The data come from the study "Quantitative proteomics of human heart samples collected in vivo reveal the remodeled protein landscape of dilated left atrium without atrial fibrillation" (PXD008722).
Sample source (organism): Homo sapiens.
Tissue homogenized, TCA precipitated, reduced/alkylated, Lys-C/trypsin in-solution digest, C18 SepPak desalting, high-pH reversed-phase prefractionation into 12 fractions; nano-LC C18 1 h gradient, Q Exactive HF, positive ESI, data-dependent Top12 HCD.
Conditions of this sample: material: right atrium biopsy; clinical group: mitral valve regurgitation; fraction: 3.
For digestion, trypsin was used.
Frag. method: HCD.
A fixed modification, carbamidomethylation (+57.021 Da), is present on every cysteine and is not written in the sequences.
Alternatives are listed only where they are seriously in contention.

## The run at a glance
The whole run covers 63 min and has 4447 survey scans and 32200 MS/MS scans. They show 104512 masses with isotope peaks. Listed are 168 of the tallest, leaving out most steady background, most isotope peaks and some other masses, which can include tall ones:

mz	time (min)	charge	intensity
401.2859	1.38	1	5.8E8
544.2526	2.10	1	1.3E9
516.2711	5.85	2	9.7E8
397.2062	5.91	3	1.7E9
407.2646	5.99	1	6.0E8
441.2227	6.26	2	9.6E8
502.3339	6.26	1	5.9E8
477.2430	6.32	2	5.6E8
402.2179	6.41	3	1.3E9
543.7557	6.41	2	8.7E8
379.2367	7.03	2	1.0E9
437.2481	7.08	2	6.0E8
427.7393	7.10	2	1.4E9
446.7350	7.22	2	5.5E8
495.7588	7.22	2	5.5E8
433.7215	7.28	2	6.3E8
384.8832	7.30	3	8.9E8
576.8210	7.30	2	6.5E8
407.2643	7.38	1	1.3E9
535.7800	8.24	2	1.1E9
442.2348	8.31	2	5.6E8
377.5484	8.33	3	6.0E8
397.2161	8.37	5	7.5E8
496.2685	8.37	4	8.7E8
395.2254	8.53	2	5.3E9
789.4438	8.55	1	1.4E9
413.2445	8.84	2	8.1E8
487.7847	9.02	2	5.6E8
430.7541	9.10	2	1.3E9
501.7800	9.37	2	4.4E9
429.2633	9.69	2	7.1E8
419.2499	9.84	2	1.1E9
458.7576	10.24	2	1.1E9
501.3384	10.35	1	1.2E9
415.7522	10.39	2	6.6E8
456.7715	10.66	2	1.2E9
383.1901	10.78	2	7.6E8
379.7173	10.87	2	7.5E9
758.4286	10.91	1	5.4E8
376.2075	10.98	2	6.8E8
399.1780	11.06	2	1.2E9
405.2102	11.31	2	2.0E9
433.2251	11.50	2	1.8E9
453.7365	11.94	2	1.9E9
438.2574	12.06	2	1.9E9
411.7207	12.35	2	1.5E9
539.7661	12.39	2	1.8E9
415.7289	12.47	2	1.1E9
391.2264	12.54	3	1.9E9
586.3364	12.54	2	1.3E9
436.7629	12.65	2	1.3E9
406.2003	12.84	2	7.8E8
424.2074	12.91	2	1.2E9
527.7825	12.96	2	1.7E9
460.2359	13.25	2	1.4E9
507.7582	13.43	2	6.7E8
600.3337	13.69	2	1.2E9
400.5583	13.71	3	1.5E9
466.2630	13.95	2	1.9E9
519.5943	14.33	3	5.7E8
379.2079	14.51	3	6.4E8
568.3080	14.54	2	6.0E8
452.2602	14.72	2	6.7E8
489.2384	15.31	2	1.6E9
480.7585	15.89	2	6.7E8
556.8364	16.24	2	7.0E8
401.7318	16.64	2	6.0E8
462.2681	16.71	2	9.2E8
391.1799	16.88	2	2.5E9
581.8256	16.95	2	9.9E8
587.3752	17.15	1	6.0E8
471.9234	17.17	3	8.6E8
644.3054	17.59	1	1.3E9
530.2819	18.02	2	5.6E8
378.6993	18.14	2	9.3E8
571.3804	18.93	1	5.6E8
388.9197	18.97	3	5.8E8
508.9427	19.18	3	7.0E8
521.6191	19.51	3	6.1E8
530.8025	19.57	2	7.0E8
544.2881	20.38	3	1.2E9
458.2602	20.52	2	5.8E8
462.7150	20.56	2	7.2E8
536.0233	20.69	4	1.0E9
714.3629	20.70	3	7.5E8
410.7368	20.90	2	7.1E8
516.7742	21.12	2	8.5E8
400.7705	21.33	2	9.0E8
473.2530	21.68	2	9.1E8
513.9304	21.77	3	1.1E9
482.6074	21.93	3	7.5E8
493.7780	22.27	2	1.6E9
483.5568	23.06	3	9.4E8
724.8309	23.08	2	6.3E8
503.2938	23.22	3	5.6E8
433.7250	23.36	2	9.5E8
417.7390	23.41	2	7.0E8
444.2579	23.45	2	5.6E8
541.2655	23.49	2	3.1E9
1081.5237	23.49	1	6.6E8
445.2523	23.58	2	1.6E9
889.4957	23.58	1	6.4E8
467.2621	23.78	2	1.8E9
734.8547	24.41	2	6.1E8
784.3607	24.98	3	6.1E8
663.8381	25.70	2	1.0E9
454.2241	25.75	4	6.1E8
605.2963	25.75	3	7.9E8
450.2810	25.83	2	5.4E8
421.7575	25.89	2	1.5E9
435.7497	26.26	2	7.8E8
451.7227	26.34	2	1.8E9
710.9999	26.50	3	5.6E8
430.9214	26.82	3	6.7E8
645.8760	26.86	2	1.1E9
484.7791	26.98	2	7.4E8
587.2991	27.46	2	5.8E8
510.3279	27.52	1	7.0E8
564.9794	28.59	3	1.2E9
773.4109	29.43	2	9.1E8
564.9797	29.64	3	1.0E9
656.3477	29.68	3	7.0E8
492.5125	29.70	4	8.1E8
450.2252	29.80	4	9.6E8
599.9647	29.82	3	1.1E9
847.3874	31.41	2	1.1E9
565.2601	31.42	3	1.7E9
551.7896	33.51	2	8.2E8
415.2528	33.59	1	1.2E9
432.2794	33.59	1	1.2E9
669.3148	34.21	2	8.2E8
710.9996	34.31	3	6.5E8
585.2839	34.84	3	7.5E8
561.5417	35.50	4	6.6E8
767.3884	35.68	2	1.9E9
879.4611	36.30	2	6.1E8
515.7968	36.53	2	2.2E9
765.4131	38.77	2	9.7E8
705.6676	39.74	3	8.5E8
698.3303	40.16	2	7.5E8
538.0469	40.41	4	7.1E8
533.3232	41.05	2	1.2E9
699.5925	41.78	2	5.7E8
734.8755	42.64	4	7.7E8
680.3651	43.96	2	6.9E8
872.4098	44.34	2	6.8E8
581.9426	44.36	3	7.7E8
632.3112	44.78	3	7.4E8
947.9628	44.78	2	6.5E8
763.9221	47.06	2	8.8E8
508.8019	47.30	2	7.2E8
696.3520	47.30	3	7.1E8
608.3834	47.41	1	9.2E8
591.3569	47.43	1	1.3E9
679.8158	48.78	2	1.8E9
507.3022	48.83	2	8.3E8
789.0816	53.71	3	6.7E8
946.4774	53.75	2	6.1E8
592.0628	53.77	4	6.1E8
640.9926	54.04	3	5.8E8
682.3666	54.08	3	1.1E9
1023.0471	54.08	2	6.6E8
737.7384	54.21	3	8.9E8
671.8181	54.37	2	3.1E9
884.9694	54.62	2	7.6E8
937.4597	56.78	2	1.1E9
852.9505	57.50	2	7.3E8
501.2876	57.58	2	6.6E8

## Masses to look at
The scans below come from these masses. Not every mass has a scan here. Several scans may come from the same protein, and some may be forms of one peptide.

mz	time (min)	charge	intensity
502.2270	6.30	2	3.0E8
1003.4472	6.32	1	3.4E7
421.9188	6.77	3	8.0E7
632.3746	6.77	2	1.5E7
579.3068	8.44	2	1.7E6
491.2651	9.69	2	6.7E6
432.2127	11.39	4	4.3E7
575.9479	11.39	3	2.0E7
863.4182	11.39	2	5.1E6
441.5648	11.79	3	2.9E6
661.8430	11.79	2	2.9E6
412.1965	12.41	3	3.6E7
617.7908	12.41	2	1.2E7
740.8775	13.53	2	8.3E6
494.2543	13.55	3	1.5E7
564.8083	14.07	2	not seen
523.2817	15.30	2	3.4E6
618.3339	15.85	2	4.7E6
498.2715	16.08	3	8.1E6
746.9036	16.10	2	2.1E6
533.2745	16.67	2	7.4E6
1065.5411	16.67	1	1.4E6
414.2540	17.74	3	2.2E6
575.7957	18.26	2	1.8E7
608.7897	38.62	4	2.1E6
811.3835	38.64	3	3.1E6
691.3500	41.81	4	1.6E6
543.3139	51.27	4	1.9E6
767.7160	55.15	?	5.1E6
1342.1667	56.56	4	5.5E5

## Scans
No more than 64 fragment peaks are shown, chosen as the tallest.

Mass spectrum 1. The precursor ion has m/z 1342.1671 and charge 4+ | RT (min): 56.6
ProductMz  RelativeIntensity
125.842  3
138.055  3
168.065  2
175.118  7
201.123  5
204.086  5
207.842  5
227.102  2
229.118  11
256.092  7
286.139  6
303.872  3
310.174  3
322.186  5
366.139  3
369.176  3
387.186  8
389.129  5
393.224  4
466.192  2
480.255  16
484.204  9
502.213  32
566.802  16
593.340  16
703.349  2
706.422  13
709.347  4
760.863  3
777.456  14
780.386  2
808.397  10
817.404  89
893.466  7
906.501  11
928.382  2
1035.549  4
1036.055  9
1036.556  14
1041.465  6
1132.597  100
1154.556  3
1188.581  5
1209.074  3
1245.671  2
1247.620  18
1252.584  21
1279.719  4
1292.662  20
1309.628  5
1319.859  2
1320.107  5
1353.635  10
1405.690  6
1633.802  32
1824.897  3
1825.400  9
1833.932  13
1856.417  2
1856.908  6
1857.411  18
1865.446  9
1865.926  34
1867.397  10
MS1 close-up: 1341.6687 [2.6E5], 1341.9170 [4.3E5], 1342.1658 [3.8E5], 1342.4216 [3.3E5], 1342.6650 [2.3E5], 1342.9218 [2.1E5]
Peak labels: nothing assigned
Putative IDs: no peptide assigned

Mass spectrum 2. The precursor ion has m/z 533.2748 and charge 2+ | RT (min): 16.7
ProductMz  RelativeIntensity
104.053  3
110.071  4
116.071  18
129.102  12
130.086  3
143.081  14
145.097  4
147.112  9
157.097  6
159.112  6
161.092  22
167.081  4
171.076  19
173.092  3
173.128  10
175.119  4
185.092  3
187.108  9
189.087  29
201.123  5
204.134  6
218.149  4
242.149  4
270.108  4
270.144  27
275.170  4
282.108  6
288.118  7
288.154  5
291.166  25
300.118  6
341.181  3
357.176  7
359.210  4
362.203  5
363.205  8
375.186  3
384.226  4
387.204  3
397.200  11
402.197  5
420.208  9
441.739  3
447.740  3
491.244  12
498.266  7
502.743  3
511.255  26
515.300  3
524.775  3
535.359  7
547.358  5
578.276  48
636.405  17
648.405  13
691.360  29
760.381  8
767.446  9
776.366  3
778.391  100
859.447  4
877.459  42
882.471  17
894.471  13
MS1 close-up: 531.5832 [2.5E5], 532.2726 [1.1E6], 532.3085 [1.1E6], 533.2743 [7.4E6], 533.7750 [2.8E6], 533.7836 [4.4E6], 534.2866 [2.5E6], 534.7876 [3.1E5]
Peak labels:
y1 +K	147.112
y2 +G	204.134
y3 +S	291.166
y4 +E	420.208
y5 +A	491.244
y6 +S	578.276
y7 +L	691.360
y8 +S	778.391
y9 +V	877.459
b2 +ST	189.087
b3 +V	288.154
b4 +S	375.186
y1-18	129.102
y1-17	130.086
y2-17	187.108
y4-18	402.197
y8-18	760.381
y9-18	859.447
b2-18	171.076
b3-18	270.144
b4-18	357.176
a2	161.092
internal-TV-28	173.128
internal-TV	201.123
internal-SAE-18	270.108
internal-SAE	288.118
Putative IDs:
#1 STVSLSAESGK 0.99
Protein: NADH dehydrogenase [ubiquinone] flavoprotein 3, mitochondrial (NDUFV3, P56181)

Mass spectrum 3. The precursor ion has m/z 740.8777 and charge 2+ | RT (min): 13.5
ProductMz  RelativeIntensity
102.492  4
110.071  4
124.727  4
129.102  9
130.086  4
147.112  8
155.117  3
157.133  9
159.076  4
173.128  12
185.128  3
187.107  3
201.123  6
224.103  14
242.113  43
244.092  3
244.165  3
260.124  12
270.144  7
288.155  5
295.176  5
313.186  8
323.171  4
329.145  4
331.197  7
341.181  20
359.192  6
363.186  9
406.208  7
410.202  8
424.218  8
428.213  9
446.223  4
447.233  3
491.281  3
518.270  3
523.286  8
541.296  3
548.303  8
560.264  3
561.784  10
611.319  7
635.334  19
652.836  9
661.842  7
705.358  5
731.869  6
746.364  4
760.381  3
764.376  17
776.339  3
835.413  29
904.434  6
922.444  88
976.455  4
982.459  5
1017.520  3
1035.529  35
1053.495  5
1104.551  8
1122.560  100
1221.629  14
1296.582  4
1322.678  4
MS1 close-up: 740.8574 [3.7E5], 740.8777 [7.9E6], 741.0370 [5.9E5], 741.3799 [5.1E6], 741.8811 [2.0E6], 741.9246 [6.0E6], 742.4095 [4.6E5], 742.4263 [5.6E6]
Peak labels:
y1 +K	147.112
y3 +SE	363.186
y4 +K	491.281
y5 +G	548.303
y6 +S	635.334
y7 +E	764.376
y8 +A	835.413
y9 +S	922.444
y10 +L	1035.529
y10^2	518.270
y11 +S	1122.560
y11^2	561.784
y12 +V	1221.629
y12^2	611.319
y13 +T	1322.678
y13^2	661.842
y14^2 +S	705.358
b2 +AS	159.076
b3 +T	260.124
b4 +V	359.192
b5 +S	446.223
y1-18	129.102
y1-17	130.086
y7-18	746.364
y9-18	904.434
y10-18	1017.520
y11-18	1104.551
y13-18^2	652.836
b3-18	242.113
b4-18	341.181
b5-18	428.213
b6-18	541.296
a4	331.197
parent-18^2	731.869
internal-TV-28	173.128
internal-VS	187.107
internal-TV	201.123
internal-STV-18	270.144
internal-STV	288.155
Putative IDs:
#1 ASTVSLSAESGKSEK 0.99
Protein: NADH dehydrogenase [ubiquinone] flavoprotein 3, mitochondrial (NDUFV3, P56181)

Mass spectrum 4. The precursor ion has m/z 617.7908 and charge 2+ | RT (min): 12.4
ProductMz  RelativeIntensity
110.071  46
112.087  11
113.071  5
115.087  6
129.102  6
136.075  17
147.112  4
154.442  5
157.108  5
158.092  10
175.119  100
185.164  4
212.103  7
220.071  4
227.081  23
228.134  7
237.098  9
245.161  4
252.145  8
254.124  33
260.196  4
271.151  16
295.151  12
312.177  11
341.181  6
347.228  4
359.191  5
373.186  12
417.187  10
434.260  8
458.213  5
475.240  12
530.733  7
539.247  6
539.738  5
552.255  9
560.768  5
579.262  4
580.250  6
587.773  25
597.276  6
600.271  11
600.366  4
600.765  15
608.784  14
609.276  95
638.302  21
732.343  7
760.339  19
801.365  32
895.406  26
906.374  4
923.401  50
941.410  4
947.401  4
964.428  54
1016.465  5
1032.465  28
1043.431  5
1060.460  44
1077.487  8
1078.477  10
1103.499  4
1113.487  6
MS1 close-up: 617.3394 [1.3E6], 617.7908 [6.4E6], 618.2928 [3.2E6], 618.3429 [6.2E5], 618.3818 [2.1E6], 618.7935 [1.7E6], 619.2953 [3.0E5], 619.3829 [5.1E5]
Peak labels:
y1 +R	175.119
y2 +H	312.177
y3 +Y	475.240
y4 +Y	638.302
y5 +Y	801.365
y6 +Y	964.428
y7^2 +R	560.768
b2 +NR	271.151
b4 +YY	597.276
b5 +Y	760.339
b6 +Y	923.401
b7 +H	1060.460
b7^2	530.733
y1-18	157.108
y1-17	158.092
y2-17	295.151
y3-17	458.213
y6-17	947.401
y7-17	1103.499
y7-17^2	552.255
b2-17	254.124
b3-17	417.187
b4-18	579.262
b4-17	580.250
b6-17	906.374
b7-17	1043.431
a5	732.343
a6	895.406
a7	1032.465
parent-18^2	608.784
parent-17^2	609.276
immonium H	110.071
immonium R-17	112.087
immonium Y	136.075
Putative IDs:
#1 NRYYYYHR 0.99
Protein: NADH dehydrogenase [ubiquinone] 1 beta subcomplex subunit 10 (NDUFB10, O96000)

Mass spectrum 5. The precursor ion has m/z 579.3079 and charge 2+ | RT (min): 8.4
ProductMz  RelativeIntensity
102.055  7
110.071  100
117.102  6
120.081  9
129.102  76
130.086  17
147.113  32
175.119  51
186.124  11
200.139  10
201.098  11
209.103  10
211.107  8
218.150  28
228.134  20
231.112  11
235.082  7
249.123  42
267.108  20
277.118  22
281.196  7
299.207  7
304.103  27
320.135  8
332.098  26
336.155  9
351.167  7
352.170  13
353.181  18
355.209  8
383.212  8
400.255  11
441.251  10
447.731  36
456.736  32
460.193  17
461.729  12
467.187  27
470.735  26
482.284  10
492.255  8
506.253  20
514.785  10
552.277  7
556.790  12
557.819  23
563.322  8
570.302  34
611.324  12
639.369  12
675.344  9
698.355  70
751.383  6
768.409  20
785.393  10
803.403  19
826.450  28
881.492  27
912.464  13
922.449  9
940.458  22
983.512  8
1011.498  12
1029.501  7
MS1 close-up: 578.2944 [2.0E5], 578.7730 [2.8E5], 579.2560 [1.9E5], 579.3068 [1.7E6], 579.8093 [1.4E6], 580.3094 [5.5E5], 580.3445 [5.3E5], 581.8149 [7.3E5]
Peak labels:
y1 +K	147.113
y2 +A	218.150
y3 +H	355.209
y5 +RQ	639.369
y6 +E	768.409
y7 +I	881.492
y7^2	441.251
y8^2 +F	514.785
b2 +EF	277.118
b5 +IER	675.344
b6 +Q	803.403
b7 +H	940.458
b7^2	470.735
b8 +A	1011.498
b8^2	506.253
y1-18	129.102
y1-17	130.086
y2-18	200.139
y6-17	751.383
b6-18	785.393
b7-18	922.449
b7-18^2	461.729
a1	102.055
a2	249.123
a7	912.464
parent-18^2	570.302
internal-HA	209.103
immonium H	110.071
immonium F	120.081
Putative IDs:
#1 EFIERQHAK 0.99
Protein: NADH dehydrogenase [ubiquinone] 1 beta subcomplex subunit 10 (NDUFB10, O96000)

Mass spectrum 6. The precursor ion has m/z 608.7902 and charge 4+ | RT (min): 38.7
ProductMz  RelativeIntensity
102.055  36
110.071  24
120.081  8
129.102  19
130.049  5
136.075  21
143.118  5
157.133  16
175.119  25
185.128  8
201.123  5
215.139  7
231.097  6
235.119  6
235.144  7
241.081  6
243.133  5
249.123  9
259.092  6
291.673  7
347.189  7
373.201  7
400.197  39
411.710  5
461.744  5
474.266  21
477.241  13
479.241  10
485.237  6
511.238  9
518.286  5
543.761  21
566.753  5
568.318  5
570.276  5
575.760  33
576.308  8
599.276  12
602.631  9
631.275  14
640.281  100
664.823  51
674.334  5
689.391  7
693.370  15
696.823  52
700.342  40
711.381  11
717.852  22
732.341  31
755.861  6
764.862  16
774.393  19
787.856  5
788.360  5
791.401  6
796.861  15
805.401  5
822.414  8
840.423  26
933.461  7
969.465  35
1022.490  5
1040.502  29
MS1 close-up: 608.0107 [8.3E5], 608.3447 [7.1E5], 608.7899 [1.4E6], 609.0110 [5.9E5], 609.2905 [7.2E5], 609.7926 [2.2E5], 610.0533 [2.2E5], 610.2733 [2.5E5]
Peak labels:
y1 +R	175.119
y4 +GLE	474.266
y6^2 +RD	373.201
y8^2 +M(+15.99)E	511.238
y9^2 +E	575.760
y10^2 +E	640.281
y11^2 +I	696.823
y12^2 +A	732.341
y13^2 +E	796.861
b3 +YVH	400.197
b6 +PLT	711.381
b7 +E	840.423
b8 +E	969.465
b8^2	485.237
b9 +A	1040.502
y9-64^2	543.761
y9-18^2	566.753
y10-18^2	631.275
y11-64^2	664.823
y12-64^2	700.342
y13-64^2	764.862
y13-18^2	787.856
b4-18	479.241
b6-18	693.370
b6-18^2	347.189
b7-18	822.414
b7-18^2	411.710
b9-18	1022.490
a2	235.144
internal-AI-28	157.133
internal-AI	185.128
internal-LT	215.139
internal-TE	231.097
internal-HP	235.119
internal-EE-18	241.081
internal-IE	243.133
internal-EE	259.092
internal-PLTEE	570.276
immonium E	102.055
immonium H	110.071
immonium Y	136.075
y13-18^2 M+1	788.360
Putative IDs:
#1 YVHPLTEEAIEEM(+15.99)ERDGLER 0.99
Protein: Ferrochelatase, mitochondrial (FECH, P22830)

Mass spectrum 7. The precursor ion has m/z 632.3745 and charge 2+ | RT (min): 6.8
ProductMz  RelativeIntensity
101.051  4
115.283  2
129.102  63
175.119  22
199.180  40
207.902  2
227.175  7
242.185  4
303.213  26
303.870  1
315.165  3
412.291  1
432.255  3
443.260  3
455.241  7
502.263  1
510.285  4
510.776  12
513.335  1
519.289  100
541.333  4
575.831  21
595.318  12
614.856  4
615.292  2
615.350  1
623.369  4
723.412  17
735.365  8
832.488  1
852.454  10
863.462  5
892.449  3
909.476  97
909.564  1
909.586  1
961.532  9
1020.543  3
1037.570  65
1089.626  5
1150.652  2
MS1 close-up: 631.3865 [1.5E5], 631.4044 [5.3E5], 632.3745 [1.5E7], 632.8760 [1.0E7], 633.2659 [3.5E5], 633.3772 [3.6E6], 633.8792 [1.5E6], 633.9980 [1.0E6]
Peak labels:
y1 +R	175.119
y4 +LGS	432.255
y5 +Y	595.318
y6 +K	723.412
y10	1037.570
y10^2	519.289
y11 +L	1150.652
y11^2	575.831
b2 +LL	227.175
b6	541.333
b8 +KY	832.488
b11 +LGS	1089.626
y10-17	1020.543
y10-18^2	510.285
y10-17^2	510.776
a2	199.180
a6	513.335
parent-18^2	623.369
internal-GVGT	315.165
Putative IDs:
#1 LLGVGTKYLGSR 0.99
Protein: Guanylate-binding protein 4 (GBP4, Q96PP9)

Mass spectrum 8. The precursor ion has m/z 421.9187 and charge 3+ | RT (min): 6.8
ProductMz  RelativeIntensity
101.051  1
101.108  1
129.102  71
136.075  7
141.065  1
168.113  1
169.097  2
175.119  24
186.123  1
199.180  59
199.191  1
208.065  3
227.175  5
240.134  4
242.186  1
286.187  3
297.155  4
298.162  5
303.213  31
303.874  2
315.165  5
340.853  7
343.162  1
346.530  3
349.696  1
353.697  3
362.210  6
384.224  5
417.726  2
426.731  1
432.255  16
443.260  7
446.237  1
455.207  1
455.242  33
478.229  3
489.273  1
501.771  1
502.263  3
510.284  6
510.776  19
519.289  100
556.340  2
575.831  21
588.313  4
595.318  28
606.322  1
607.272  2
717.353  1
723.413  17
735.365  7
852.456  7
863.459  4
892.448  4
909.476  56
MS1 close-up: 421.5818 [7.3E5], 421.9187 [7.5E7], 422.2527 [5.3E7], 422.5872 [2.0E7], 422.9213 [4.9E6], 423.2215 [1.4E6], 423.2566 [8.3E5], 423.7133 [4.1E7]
Same neutral mass as scan 7, in a different charge state and at about the same time. Recurring here: scan 7's b2, y1, y4, y5, y6, y10^2 and y11^2.
Peak labels:
y1 +R	175.119
y4 +LGS	432.255
y5 +Y	595.318
y5^2	298.162
y6 +K	723.413
y6^2	362.210
y10^2	519.289
y10^3	346.530
y11^2 +L	575.831
y11^3	384.224
b2 +LL	227.175
y6-17^2	353.697
y10-18^2	510.284
y10-17^2	510.776
a2	199.180
internal-GVGT	315.165
immonium K	101.108
immonium Y	136.075
Putative IDs:
#1 LLGVGTKYLGSR 0.99
Protein: Guanylate-binding protein 4 (GBP4, Q96PP9)

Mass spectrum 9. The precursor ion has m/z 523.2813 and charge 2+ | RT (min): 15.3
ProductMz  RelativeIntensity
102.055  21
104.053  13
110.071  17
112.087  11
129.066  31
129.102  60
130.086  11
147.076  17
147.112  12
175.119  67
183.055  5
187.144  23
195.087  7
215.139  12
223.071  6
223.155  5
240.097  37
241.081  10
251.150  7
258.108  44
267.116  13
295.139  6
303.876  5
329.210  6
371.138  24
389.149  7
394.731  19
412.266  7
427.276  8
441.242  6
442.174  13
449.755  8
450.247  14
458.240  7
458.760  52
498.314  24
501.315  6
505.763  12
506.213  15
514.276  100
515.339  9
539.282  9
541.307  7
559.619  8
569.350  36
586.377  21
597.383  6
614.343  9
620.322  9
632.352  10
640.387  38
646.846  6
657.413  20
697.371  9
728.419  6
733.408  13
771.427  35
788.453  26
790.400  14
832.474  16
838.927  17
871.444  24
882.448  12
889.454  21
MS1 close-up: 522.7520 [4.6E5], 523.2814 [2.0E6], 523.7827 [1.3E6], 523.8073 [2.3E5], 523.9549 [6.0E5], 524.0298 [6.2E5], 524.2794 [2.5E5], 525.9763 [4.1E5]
Peak labels:
y1 +R	175.119
y4 +ALR	515.339
y5 +A	586.377
y6 +A	657.413
y6^2	329.210
y7 +M	788.453
y7^2	394.731
y8^2 +Q	458.760
b2 +EQ	258.108
b3 +M	389.149
b8	871.444
y3-17	427.276
y4-17	498.314
y5-17	569.350
y6-17	640.387
y7-17	771.427
y8-17^2	450.247
b2-18	240.097
b2-17	241.081
b3-18	371.138
b4-18	442.174
a1	102.055
parent-18^2	514.276
internal-AALR	412.266
immonium M	104.053
immonium R-17	112.087
Putative IDs:
#1 EQMAAALRR 0.99
Protein: KN motif and ankyrin repeat domain-containing protein 3 (KANK3, Q6NY19)

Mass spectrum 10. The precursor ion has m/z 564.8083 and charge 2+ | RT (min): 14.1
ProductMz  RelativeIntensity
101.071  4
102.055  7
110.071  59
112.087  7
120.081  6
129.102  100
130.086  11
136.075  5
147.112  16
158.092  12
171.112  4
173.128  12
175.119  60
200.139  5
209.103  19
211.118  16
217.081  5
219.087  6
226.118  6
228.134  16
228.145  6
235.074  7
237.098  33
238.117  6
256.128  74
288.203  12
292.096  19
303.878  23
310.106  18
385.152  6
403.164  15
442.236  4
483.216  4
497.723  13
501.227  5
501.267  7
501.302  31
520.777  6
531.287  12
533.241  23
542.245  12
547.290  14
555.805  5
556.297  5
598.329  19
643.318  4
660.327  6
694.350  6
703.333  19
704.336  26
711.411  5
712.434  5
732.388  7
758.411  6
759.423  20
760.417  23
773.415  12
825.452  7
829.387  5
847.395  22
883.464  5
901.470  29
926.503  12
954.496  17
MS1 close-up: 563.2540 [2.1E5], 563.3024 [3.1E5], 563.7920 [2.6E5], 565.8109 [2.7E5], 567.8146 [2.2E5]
Peak labels:
y1 +R	175.119
y4 +LNE	531.287
y5 +E	660.327
y6 +L	773.415
y7 +Q	901.470
b2 +AR	228.145
b5 +QLE	598.329
b6 +L	711.411
b7 +N	825.452
b8 +E	954.496
y1-17	158.092
y7-18	883.464
y7-18^2	442.236
y8-17^2	520.777
b2-17	211.118
a8	926.503
parent-18^2	555.805
parent-17^2	556.297
immonium Q	101.071
immonium E	102.055
immonium R-17	112.087
Putative IDs:
#1 ARQLELNER 0.99
Protein: Vascular endothelial growth factor A, long form (VEGFA, P15692)

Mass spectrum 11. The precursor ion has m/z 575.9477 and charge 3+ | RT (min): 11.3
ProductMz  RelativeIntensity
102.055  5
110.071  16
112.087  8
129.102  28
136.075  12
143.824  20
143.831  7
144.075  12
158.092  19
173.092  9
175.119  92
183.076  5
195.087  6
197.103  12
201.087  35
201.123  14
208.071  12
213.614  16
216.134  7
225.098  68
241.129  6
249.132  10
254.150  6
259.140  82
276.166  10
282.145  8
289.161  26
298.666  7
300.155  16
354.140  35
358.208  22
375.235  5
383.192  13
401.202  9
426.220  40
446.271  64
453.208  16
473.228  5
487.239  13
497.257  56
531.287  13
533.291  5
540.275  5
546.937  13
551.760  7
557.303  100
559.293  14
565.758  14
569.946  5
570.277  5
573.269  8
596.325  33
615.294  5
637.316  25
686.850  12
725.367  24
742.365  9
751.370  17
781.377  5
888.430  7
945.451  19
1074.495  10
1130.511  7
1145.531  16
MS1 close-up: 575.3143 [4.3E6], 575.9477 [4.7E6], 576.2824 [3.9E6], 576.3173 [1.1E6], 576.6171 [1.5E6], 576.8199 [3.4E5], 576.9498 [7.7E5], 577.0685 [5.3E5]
Peak labels:
y1 +R	175.119
y3 +GG	289.161
y4 +H	426.220
y4^2	213.614
y5 +A	497.257
y5^2	249.132
y6 +V	596.325
y6^2	298.666
y7 +E	725.367
y8 +Y	888.430
y9 +G	945.451
y9^2	473.228
y10 +E	1074.495
y11 +A	1145.531
y11^2	573.269
y12^2 +K	637.316
y13^2 +V	686.850
y14^2 +E	751.370
y15^3 +H	546.937
b2 +SH	225.098
b3 +E	354.140
b4 +V	453.208
b7 +KAE	781.377
b10 +GYE	1130.511
b10^2	565.758
b11^2 +V	615.294
y1-17	158.092
y14-18^2	742.365
a2	197.103
parent-18^3	569.946
parent-17^3	570.277
internal-AE-28	173.092
internal-AE-18	183.076
internal-HG	195.087
internal-AE	201.087
internal-EVA-18	282.145
internal-EVA	300.155
immonium E	102.055
immonium H	110.071
immonium R-17	112.087
immonium Y	136.075
Putative IDs:
#1 SHEVKAEGYEVAHGGR 0.99
Protein: Serine/threonine-protein phosphatase 5 (PPP5C, P53041)

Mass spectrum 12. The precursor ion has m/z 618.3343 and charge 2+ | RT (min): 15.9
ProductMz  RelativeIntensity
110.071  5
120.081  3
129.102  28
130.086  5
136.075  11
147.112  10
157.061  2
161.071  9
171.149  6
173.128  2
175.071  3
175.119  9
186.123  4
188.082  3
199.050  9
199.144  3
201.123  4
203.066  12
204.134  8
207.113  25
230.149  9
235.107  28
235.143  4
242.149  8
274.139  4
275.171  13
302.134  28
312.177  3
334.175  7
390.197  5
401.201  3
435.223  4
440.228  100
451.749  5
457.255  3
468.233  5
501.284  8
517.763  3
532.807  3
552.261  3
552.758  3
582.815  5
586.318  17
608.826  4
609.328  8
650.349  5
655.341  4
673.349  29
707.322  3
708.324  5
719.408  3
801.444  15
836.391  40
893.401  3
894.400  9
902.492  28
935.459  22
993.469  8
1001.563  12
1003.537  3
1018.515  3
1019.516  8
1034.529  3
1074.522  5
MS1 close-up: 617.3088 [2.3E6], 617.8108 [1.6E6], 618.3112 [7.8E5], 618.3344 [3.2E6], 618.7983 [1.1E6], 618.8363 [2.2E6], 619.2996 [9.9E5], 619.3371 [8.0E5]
Peak labels:
y1 +K	147.112
y2 +G	204.134
y3 +A	275.171
y4 +D	390.197
y6 +PV	586.318
y7 +S	673.349
y8 +K	801.444
y9 +T	902.492
y9^2	451.749
y10 +V	1001.563
y10^2	501.284
y11^2 +Y	582.815
b2 +AY	235.107
b3 +V	334.175
b4 +T	435.223
b6 +KS	650.349
y1-18	129.102
y1-17	130.086
y2-18	186.123
y7-18	655.341
a2	207.113
parent-18^2	609.328
immonium Y	136.075
Putative IDs:
#1 AYVTKSPVDAGK 0.99
Protein: Carboxymethylenebutenolidase homolog (CMBL, Q96DG6)

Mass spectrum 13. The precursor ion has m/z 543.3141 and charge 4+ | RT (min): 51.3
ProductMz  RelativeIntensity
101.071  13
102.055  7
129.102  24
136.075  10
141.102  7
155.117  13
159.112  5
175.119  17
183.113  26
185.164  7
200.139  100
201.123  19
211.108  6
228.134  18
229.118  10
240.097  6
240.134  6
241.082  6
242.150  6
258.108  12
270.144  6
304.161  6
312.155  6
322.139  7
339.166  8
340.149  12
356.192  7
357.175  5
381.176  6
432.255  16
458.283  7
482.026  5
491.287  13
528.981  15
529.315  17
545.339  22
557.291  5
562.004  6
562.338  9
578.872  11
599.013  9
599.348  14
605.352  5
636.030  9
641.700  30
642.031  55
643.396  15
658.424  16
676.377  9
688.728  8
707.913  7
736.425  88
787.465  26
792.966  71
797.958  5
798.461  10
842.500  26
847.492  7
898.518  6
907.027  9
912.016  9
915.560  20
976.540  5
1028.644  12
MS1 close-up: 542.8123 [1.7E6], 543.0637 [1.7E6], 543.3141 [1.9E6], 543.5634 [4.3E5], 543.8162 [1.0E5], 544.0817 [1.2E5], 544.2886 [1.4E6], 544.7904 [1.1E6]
Peak labels: nothing assigned
Putative IDs: no reliable match

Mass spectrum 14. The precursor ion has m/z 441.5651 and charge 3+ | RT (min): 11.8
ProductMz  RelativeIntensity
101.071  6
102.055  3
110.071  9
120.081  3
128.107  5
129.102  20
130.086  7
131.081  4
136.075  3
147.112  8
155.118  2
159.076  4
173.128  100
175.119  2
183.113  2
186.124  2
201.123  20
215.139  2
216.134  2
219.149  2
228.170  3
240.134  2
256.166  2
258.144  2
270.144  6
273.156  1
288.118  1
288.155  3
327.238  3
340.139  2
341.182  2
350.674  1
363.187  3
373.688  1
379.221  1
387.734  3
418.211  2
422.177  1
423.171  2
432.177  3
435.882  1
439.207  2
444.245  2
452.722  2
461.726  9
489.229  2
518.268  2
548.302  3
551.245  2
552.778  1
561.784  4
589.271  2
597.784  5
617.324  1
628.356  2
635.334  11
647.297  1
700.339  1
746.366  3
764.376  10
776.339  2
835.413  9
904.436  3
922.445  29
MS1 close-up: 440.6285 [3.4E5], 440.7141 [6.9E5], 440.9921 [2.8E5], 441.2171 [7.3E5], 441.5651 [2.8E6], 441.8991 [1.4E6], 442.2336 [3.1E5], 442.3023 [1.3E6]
Against scan 3, the neutral mass is about 158.07 Da lighter. Recurring here: scan 3's y3, y5, y6, y7, y8, y9, y10^2 and y11^2. Moved by the same mass: scan 3's b4 to 201.123 (b2 here), b5 to 288.155 (b3 here).
Peak labels:
y1 +K	147.112
y3 +SE	363.187
y5 +GK	548.302
y6 +S	635.334
y7 +E	764.376
y8 +A	835.413
y8^2	418.211
y9 +S	922.445
y9^2	461.726
y10^2 +L	518.268
y11^2 +S	561.784
b2 +TV	201.123
b3 +S	288.155
y1-18	129.102
y1-17	130.086
y2-18	258.144
y6-18	617.324
y7-18	746.366
y7-18^2	373.688
y9-18	904.436
y9-18^2	452.722
y11-18^2	552.778
b2-18	183.113
b3-18	270.144
a2	173.128
internal-SA-28	131.081
internal-SA	159.076
internal-GK	186.124
internal-KS	216.134
internal-SGK	273.156
internal-SAE	288.118
immonium E	102.055
Putative IDs:
#1 TVSLSAESGKSEK 0.99
Protein: NADH dehydrogenase [ubiquinone] flavoprotein 3, mitochondrial (NDUFV3, P56181)

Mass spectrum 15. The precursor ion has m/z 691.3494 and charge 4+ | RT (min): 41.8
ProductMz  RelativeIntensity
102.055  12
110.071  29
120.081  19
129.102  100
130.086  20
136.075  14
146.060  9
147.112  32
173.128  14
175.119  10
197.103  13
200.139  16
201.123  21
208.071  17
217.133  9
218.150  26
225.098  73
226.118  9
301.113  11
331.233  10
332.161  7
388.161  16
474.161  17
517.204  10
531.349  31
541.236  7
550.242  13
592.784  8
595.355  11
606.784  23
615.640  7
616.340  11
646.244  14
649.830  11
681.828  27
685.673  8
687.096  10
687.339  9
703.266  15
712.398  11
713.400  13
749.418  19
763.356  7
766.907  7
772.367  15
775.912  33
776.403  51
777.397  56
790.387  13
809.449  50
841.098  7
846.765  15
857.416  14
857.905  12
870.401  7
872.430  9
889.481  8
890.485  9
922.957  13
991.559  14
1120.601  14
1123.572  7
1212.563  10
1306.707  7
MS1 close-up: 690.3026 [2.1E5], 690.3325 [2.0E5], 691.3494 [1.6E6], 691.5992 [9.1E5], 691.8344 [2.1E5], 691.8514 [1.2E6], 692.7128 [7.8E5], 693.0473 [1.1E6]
Peak labels:
y1 +K	147.112
y2 +A	218.150
y3 +L	331.233
y5 +SL	531.349
y6 +W(+31.99)	749.418
y8 +NK	991.559
y9 +E	1120.601
y11 +SV	1306.707
y13^2 +PF	775.912
y15^2 +NL	889.481
y22^3	846.765
b2 +SH	225.098
b3 +Y	388.161
b4 +E	517.204
b5 +E	646.244
b6 +G	703.266
b10^2	550.242
b11 +L	1212.563
b11^2	606.784
b14^2 +PFS	772.367
y1-18	129.102
y1-17	130.086
y2-18	200.139
y2-17	201.123
y13-18^2	766.907
b10-18^2	541.236
b14-18^2	763.356
a2	197.103
parent-17^4	687.096
internal-PFS	332.161
immonium E	102.055
immonium H	110.071
immonium F	120.081
immonium Y	136.075
Putative IDs:
#1 SHYEEGPGKNLPFSVENKW(+31.99)SLLAK 0.90
Protein: Cytochrome c oxidase subunit 7C, mitochondrial (COX7C, P15954)

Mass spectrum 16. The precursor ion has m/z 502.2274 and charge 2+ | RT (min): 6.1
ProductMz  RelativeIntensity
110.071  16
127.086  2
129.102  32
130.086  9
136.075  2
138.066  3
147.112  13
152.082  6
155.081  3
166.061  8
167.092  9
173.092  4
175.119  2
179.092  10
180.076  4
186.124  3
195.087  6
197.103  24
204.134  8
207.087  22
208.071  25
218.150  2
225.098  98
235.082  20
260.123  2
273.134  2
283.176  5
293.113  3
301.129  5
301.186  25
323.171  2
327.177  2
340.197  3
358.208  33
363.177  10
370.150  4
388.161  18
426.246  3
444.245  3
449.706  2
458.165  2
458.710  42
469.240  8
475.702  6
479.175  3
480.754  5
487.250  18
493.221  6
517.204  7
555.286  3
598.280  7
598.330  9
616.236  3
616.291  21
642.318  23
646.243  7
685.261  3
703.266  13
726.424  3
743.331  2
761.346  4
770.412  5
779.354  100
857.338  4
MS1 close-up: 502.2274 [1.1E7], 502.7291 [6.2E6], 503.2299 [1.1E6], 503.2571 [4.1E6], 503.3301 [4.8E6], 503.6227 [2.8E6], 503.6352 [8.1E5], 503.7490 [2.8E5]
Compared with scan 15, this peptide measures about 1758.93 Da lighter. Recurring here: that scan's b2, b3, b4, b5, b6 and y1.
Peak labels:
y1 +K	147.112
y2 +G	204.134
y3 +P	301.186
y4 +G	358.208
y5 +E	487.250
y6 +E	616.291
y7 +Y	779.354
y8^2 +H	458.710
b2 +SH	225.098
b3 +Y	388.161
b4 +E	517.204
b5 +E	646.243
b6 +G	703.266
b8 +PG	857.338
y1-18	129.102
y1-17	130.086
y2-18	186.124
y3-18	283.176
y4-18	340.197
y5-18	469.240
y6-18	598.280
y7-18	761.346
y8-18^2	449.706
b2-18	207.087
b3-18	370.150
b6-18	685.261
a2	197.103
parent-18^2	493.221
internal-GP-28	127.086
internal-GP	155.081
internal-HY-28	273.134
internal-YE	293.113
internal-HY	301.129
internal-YEEG	479.175
immonium H	110.071
immonium Y	136.075
Putative IDs:
#1 SHYEEGPGK 0.99
Protein: Cytochrome c oxidase subunit 7C, mitochondrial (COX7C, P15954)

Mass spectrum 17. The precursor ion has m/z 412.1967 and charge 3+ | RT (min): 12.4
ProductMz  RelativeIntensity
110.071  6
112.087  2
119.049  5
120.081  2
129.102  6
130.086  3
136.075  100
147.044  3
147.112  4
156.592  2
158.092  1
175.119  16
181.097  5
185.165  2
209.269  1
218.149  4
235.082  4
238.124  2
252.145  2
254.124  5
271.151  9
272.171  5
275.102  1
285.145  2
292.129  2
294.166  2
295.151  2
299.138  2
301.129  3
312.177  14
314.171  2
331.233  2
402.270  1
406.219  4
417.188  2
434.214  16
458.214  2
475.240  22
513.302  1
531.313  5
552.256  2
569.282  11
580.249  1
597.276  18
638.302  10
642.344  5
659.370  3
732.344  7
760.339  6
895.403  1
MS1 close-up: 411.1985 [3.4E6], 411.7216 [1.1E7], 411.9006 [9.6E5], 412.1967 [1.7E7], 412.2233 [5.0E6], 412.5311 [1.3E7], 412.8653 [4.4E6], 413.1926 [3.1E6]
The same neutral mass as scan 4, at another charge and at about the same time. Shared peaks include that scan's b2, b4, b5, y1, y2, y3 and y4.
Peak labels:
y1 +R	175.119
y2 +H	312.177
y2^2	156.592
y3 +Y	475.240
y3^2	238.124
y4 +Y	638.302
b2 +NR	271.151
b3 +Y	434.214
b4 +Y	597.276
b4^2	299.138
b5 +Y	760.339
y1-17	158.092
y2-18	294.166
y2-17	295.151
y3-17	458.214
y7-17^2	552.256
b2-17	254.124
b3-17	417.188
b4-17	580.249
a3	406.219
a4	569.282
a5	732.344
internal-YH	301.129
immonium H	110.071
immonium R-17	112.087
immonium Y	136.075
Putative IDs:
#1 NRYYYYHR 0.99
Protein: NADH dehydrogenase [ubiquinone] 1 beta subcomplex subunit 10 (NDUFB10, O96000)
Likely also present: YQEALAK, charge 2, m/z 411.72; its peaks: y1 147.112, y2 218.149, b2 292.129, y3 331.233, y4 402.270, y5 531.313, y6 659.370

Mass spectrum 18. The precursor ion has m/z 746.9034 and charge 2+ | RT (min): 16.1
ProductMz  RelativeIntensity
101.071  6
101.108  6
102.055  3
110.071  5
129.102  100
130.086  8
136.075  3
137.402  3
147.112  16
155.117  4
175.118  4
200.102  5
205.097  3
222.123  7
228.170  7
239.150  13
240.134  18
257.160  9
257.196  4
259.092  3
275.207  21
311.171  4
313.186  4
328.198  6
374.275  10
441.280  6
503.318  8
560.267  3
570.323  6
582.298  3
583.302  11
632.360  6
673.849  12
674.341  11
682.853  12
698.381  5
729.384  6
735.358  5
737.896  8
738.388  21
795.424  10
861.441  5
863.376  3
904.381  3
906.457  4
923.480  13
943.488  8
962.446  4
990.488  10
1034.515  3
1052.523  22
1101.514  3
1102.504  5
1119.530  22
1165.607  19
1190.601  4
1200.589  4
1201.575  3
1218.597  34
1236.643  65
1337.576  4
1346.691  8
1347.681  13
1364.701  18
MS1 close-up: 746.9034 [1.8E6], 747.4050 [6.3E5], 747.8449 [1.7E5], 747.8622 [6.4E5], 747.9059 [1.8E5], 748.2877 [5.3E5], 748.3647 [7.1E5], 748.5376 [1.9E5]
Peak labels:
y1 +K	147.112
y2 +K	275.207
y3 +V	374.275
y4 +E	503.318
y5 +E	632.360
y6 +Y	795.424
y7 +Q	923.480
y8 +E	1052.523
y9 +L	1165.607
y9^2	583.302
y10 +A	1236.643
y11 +Q	1364.701
y11^2	682.853
b2 +KQ	257.160
b3 +A	328.198
b4 +L	441.280
b5 +E	570.323
b6 +Q	698.381
b7 +Y	861.441
b8 +E	990.488
b9 +E	1119.530
b9^2	560.267
b10 +V	1218.597
b11 +K	1346.691
b11^2	673.849
y1-18	129.102
y1-17	130.086
y2-18	257.196
y7-17	906.457
y8-18	1034.515
y11-17	1347.681
y11-17^2	674.341
b2-18	239.150
b2-17	240.134
b3-17	311.171
b9-18	1101.514
b9-17	1102.504
b10-18	1200.589
b10-17	1201.575
a1	101.108
a10	1190.601
parent-18^2	737.896
parent-17^2	738.388
internal-QA	200.102
internal-VK	228.170
internal-EE	259.092
internal-QAL	313.186
immonium Q	101.071
immonium E	102.055
immonium Y	136.075
Putative IDs:
#1 KQALEQYEEVKK 0.99
Protein: Switch-associated protein 70 (SWAP70, Q9UH65)

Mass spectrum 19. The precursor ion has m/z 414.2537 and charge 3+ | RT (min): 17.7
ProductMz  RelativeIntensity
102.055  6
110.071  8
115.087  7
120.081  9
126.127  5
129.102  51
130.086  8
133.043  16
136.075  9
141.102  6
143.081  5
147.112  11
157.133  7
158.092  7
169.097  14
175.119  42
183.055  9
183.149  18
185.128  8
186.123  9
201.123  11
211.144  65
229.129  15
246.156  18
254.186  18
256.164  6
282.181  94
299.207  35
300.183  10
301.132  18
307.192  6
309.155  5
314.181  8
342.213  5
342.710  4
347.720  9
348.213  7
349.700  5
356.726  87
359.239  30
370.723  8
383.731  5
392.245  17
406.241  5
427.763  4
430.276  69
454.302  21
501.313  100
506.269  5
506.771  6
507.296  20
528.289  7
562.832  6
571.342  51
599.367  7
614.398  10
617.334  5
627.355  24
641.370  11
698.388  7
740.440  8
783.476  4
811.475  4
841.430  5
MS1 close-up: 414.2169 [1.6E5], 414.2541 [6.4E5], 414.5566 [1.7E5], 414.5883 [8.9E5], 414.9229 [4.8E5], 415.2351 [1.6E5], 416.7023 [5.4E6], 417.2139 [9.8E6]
Peak labels:
y1 +R	175.119
y2 +A	246.156
y3 +L	359.239
y4 +A	430.276
y5 +A	501.313
y6 +L	614.398
y9^2 +RNE	507.296
y10^2 +K	571.342
b5	627.355
b5^2	314.181
b6 +L	740.440
b6^2	370.723
b7 +A	811.475
b7^2	406.241
y1-17	158.092
y2-17	229.129
y3-17	342.213
y10-17^2	562.832
b2-17	211.144
internal-AA-28	115.087
internal-AA	143.081
internal-LA-28	157.133
internal-LA	185.128
internal-LAA	256.164
internal-KRNE	528.289
immonium E	102.055
Putative IDs:
#1 VKRNELAALAR 0.99
Protein: Podocan (PODN, Q7Z5L7)

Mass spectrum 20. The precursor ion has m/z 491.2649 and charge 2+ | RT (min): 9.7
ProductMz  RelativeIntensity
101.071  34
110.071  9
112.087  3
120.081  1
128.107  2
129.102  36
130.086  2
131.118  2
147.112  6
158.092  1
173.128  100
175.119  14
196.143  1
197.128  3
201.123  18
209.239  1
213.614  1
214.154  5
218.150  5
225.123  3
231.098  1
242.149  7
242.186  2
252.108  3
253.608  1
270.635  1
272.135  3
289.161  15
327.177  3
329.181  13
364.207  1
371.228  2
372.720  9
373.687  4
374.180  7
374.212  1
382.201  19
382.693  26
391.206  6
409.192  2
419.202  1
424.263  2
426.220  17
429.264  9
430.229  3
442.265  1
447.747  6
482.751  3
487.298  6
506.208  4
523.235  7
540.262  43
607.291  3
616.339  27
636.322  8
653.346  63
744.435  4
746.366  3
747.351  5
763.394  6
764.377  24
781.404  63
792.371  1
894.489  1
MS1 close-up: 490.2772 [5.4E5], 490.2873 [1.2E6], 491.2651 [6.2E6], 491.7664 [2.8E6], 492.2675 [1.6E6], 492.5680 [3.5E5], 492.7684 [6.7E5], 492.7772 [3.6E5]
Peak labels:
y1 +R	175.119
y2 +N	289.161
y3 +H	426.220
y4 +N	540.262
y4^2	270.635
y5 +L	653.346
y5^2	327.177
y6 +Q	781.404
y6^2	391.206
y7 +L	894.489
y7^2	447.747
b2 +SL	201.123
b3 +Q	329.181
b4 +L	442.265
y1-17	158.092
y2-17	272.135
y3-17	409.192
y4-17	523.235
y5-17	636.322
y6-17	764.377
y6-17^2	382.693
a2	173.128
parent-17^2	482.751
internal-LQ-28	214.154
internal-LQ	242.149
internal-NH	252.108
immonium Q	101.071
immonium H	110.071
immonium R-17	112.087
Putative IDs:
#1 SLQLNHNR 0.99
Protein: Immunoglobulin superfamily containing leucine-rich repeat protein (ISLR, O14498)

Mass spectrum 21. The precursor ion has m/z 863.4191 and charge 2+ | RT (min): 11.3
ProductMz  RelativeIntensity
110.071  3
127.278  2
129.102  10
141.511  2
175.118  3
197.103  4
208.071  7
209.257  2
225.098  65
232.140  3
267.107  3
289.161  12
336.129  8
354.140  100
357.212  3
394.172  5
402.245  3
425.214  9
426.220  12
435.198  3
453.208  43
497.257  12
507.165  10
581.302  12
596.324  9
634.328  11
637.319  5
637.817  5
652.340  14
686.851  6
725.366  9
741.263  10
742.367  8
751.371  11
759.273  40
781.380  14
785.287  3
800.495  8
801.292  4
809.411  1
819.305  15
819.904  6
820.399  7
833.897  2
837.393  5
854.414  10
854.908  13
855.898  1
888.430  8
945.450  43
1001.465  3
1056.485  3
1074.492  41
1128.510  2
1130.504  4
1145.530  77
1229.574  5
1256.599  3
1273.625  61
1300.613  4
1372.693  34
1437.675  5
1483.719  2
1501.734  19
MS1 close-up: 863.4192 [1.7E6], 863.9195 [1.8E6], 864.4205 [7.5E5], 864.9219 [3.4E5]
Same neutral mass as scan 11, at another charge and at about the same time. Shared peaks include that scan's y7, y8, y9, y10, y11, y12^2, y13^2 and y14^2.
Peak labels:
y1 +R	175.118
y2 +G	232.140
y3 +G	289.161
y4 +H	426.220
y5 +A	497.257
y6 +V	596.324
y7 +E	725.366
y8 +Y	888.430
y9 +G	945.450
y10 +E	1074.492
y11 +A	1145.530
y12 +K	1273.625
y12^2	637.319
y13 +V	1372.693
y13^2	686.851
y14 +E	1501.734
y14^2	751.371
y15^2 +H	819.904
b2 +SH	225.098
b3 +E	354.140
b4 +V	453.208
b5 +K	581.302
b6 +A	652.340
b7 +E	781.380
b9 +GY	1001.465
b10 +E	1130.504
b11 +V	1229.574
b12 +A	1300.613
b13 +H	1437.675
y10-18	1056.485
y11-17	1128.510
y12-17	1256.599
y14-18	1483.719
y14-18^2	742.367
b3-18	336.129
b4-18	435.198
b6-18	634.328
b8-18	820.399
a2	197.103
a4	425.214
parent-18^2	854.414
parent-17^2	854.908
internal-HE	267.107
internal-EVK	357.212
immonium H	110.071
y12^2 M+1	637.817
Putative IDs:
#1 SHEVKAEGYEVAHGGR 0.99
Protein: Serine/threonine-protein phosphatase 5 (PPP5C, P53041)

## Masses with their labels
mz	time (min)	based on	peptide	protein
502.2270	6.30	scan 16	SHYEEGPGK	COX7C
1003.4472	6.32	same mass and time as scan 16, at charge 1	SHYEEGPGK	COX7C
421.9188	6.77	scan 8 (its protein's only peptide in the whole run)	LLGVGTKYLGSR	GBP4 (rests on one peptide)
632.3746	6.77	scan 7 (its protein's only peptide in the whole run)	LLGVGTKYLGSR	GBP4 (rests on one peptide)
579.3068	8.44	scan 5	EFIERQHAK	NDUFB10
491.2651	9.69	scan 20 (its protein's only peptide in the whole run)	SLQLNHNR	ISLR (rests on one peptide)
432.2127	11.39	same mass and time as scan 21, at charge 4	SHEVKAEGYEVAHGGR	PPP5C
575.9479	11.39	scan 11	SHEVKAEGYEVAHGGR	PPP5C
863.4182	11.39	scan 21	SHEVKAEGYEVAHGGR	PPP5C
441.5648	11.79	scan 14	TVSLSAESGKSEK	NDUFV3
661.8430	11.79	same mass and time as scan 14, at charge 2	TVSLSAESGKSEK	NDUFV3
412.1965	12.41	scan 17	NRYYYYHR	NDUFB10
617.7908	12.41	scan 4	NRYYYYHR	NDUFB10
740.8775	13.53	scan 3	ASTVSLSAESGKSEK	NDUFV3
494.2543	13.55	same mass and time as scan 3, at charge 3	ASTVSLSAESGKSEK	NDUFV3
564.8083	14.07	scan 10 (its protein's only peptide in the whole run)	ARQLELNER	VEGFA (rests on one peptide)
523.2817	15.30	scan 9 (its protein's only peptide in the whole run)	EQMAAALRR	KANK3 (rests on one peptide)
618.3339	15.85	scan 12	AYVTKSPVDAGK	CMBL
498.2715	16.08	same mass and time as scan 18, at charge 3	KQALEQYEEVKK	SWAP70
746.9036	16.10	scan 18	KQALEQYEEVKK	SWAP70
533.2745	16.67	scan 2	STVSLSAESGK	NDUFV3
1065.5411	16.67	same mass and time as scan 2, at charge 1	STVSLSAESGK	NDUFV3
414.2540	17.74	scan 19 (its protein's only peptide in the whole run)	VKRNELAALAR	PODN (rests on one peptide)
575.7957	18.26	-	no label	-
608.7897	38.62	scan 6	YVHPLTEEAIEEM(+15.99)ERDGLER	FECH
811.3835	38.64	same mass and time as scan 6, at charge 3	YVHPLTEEAIEEM(+15.99)ERDGLER	FECH
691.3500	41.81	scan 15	SHYEEGPGKNLPFSVENKW(+31.99)SLLAK	COX7C
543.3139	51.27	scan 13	no label	-
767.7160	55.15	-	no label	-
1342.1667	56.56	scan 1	no label	-

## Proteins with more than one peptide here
- Scans 2, 3 and 14: 3 peptides of NADH dehydrogenase [ubiquinone] flavoprotein 3, mitochondrial (NDUFV3, P56181). These scans cover residues 29-43 of its 108 residues.
- Scans 4, 5 and 17: 2 peptides of NADH dehydrogenase [ubiquinone] 1 beta subcomplex subunit 10 (NDUFB10, O96000). These scans cover residues 44-60 of its 172 residues.
- Scans 15 and 16: 2 peptides of Cytochrome c oxidase subunit 7C, mitochondrial (COX7C, P15954). These scans cover residues 17-40 of its 63 residues.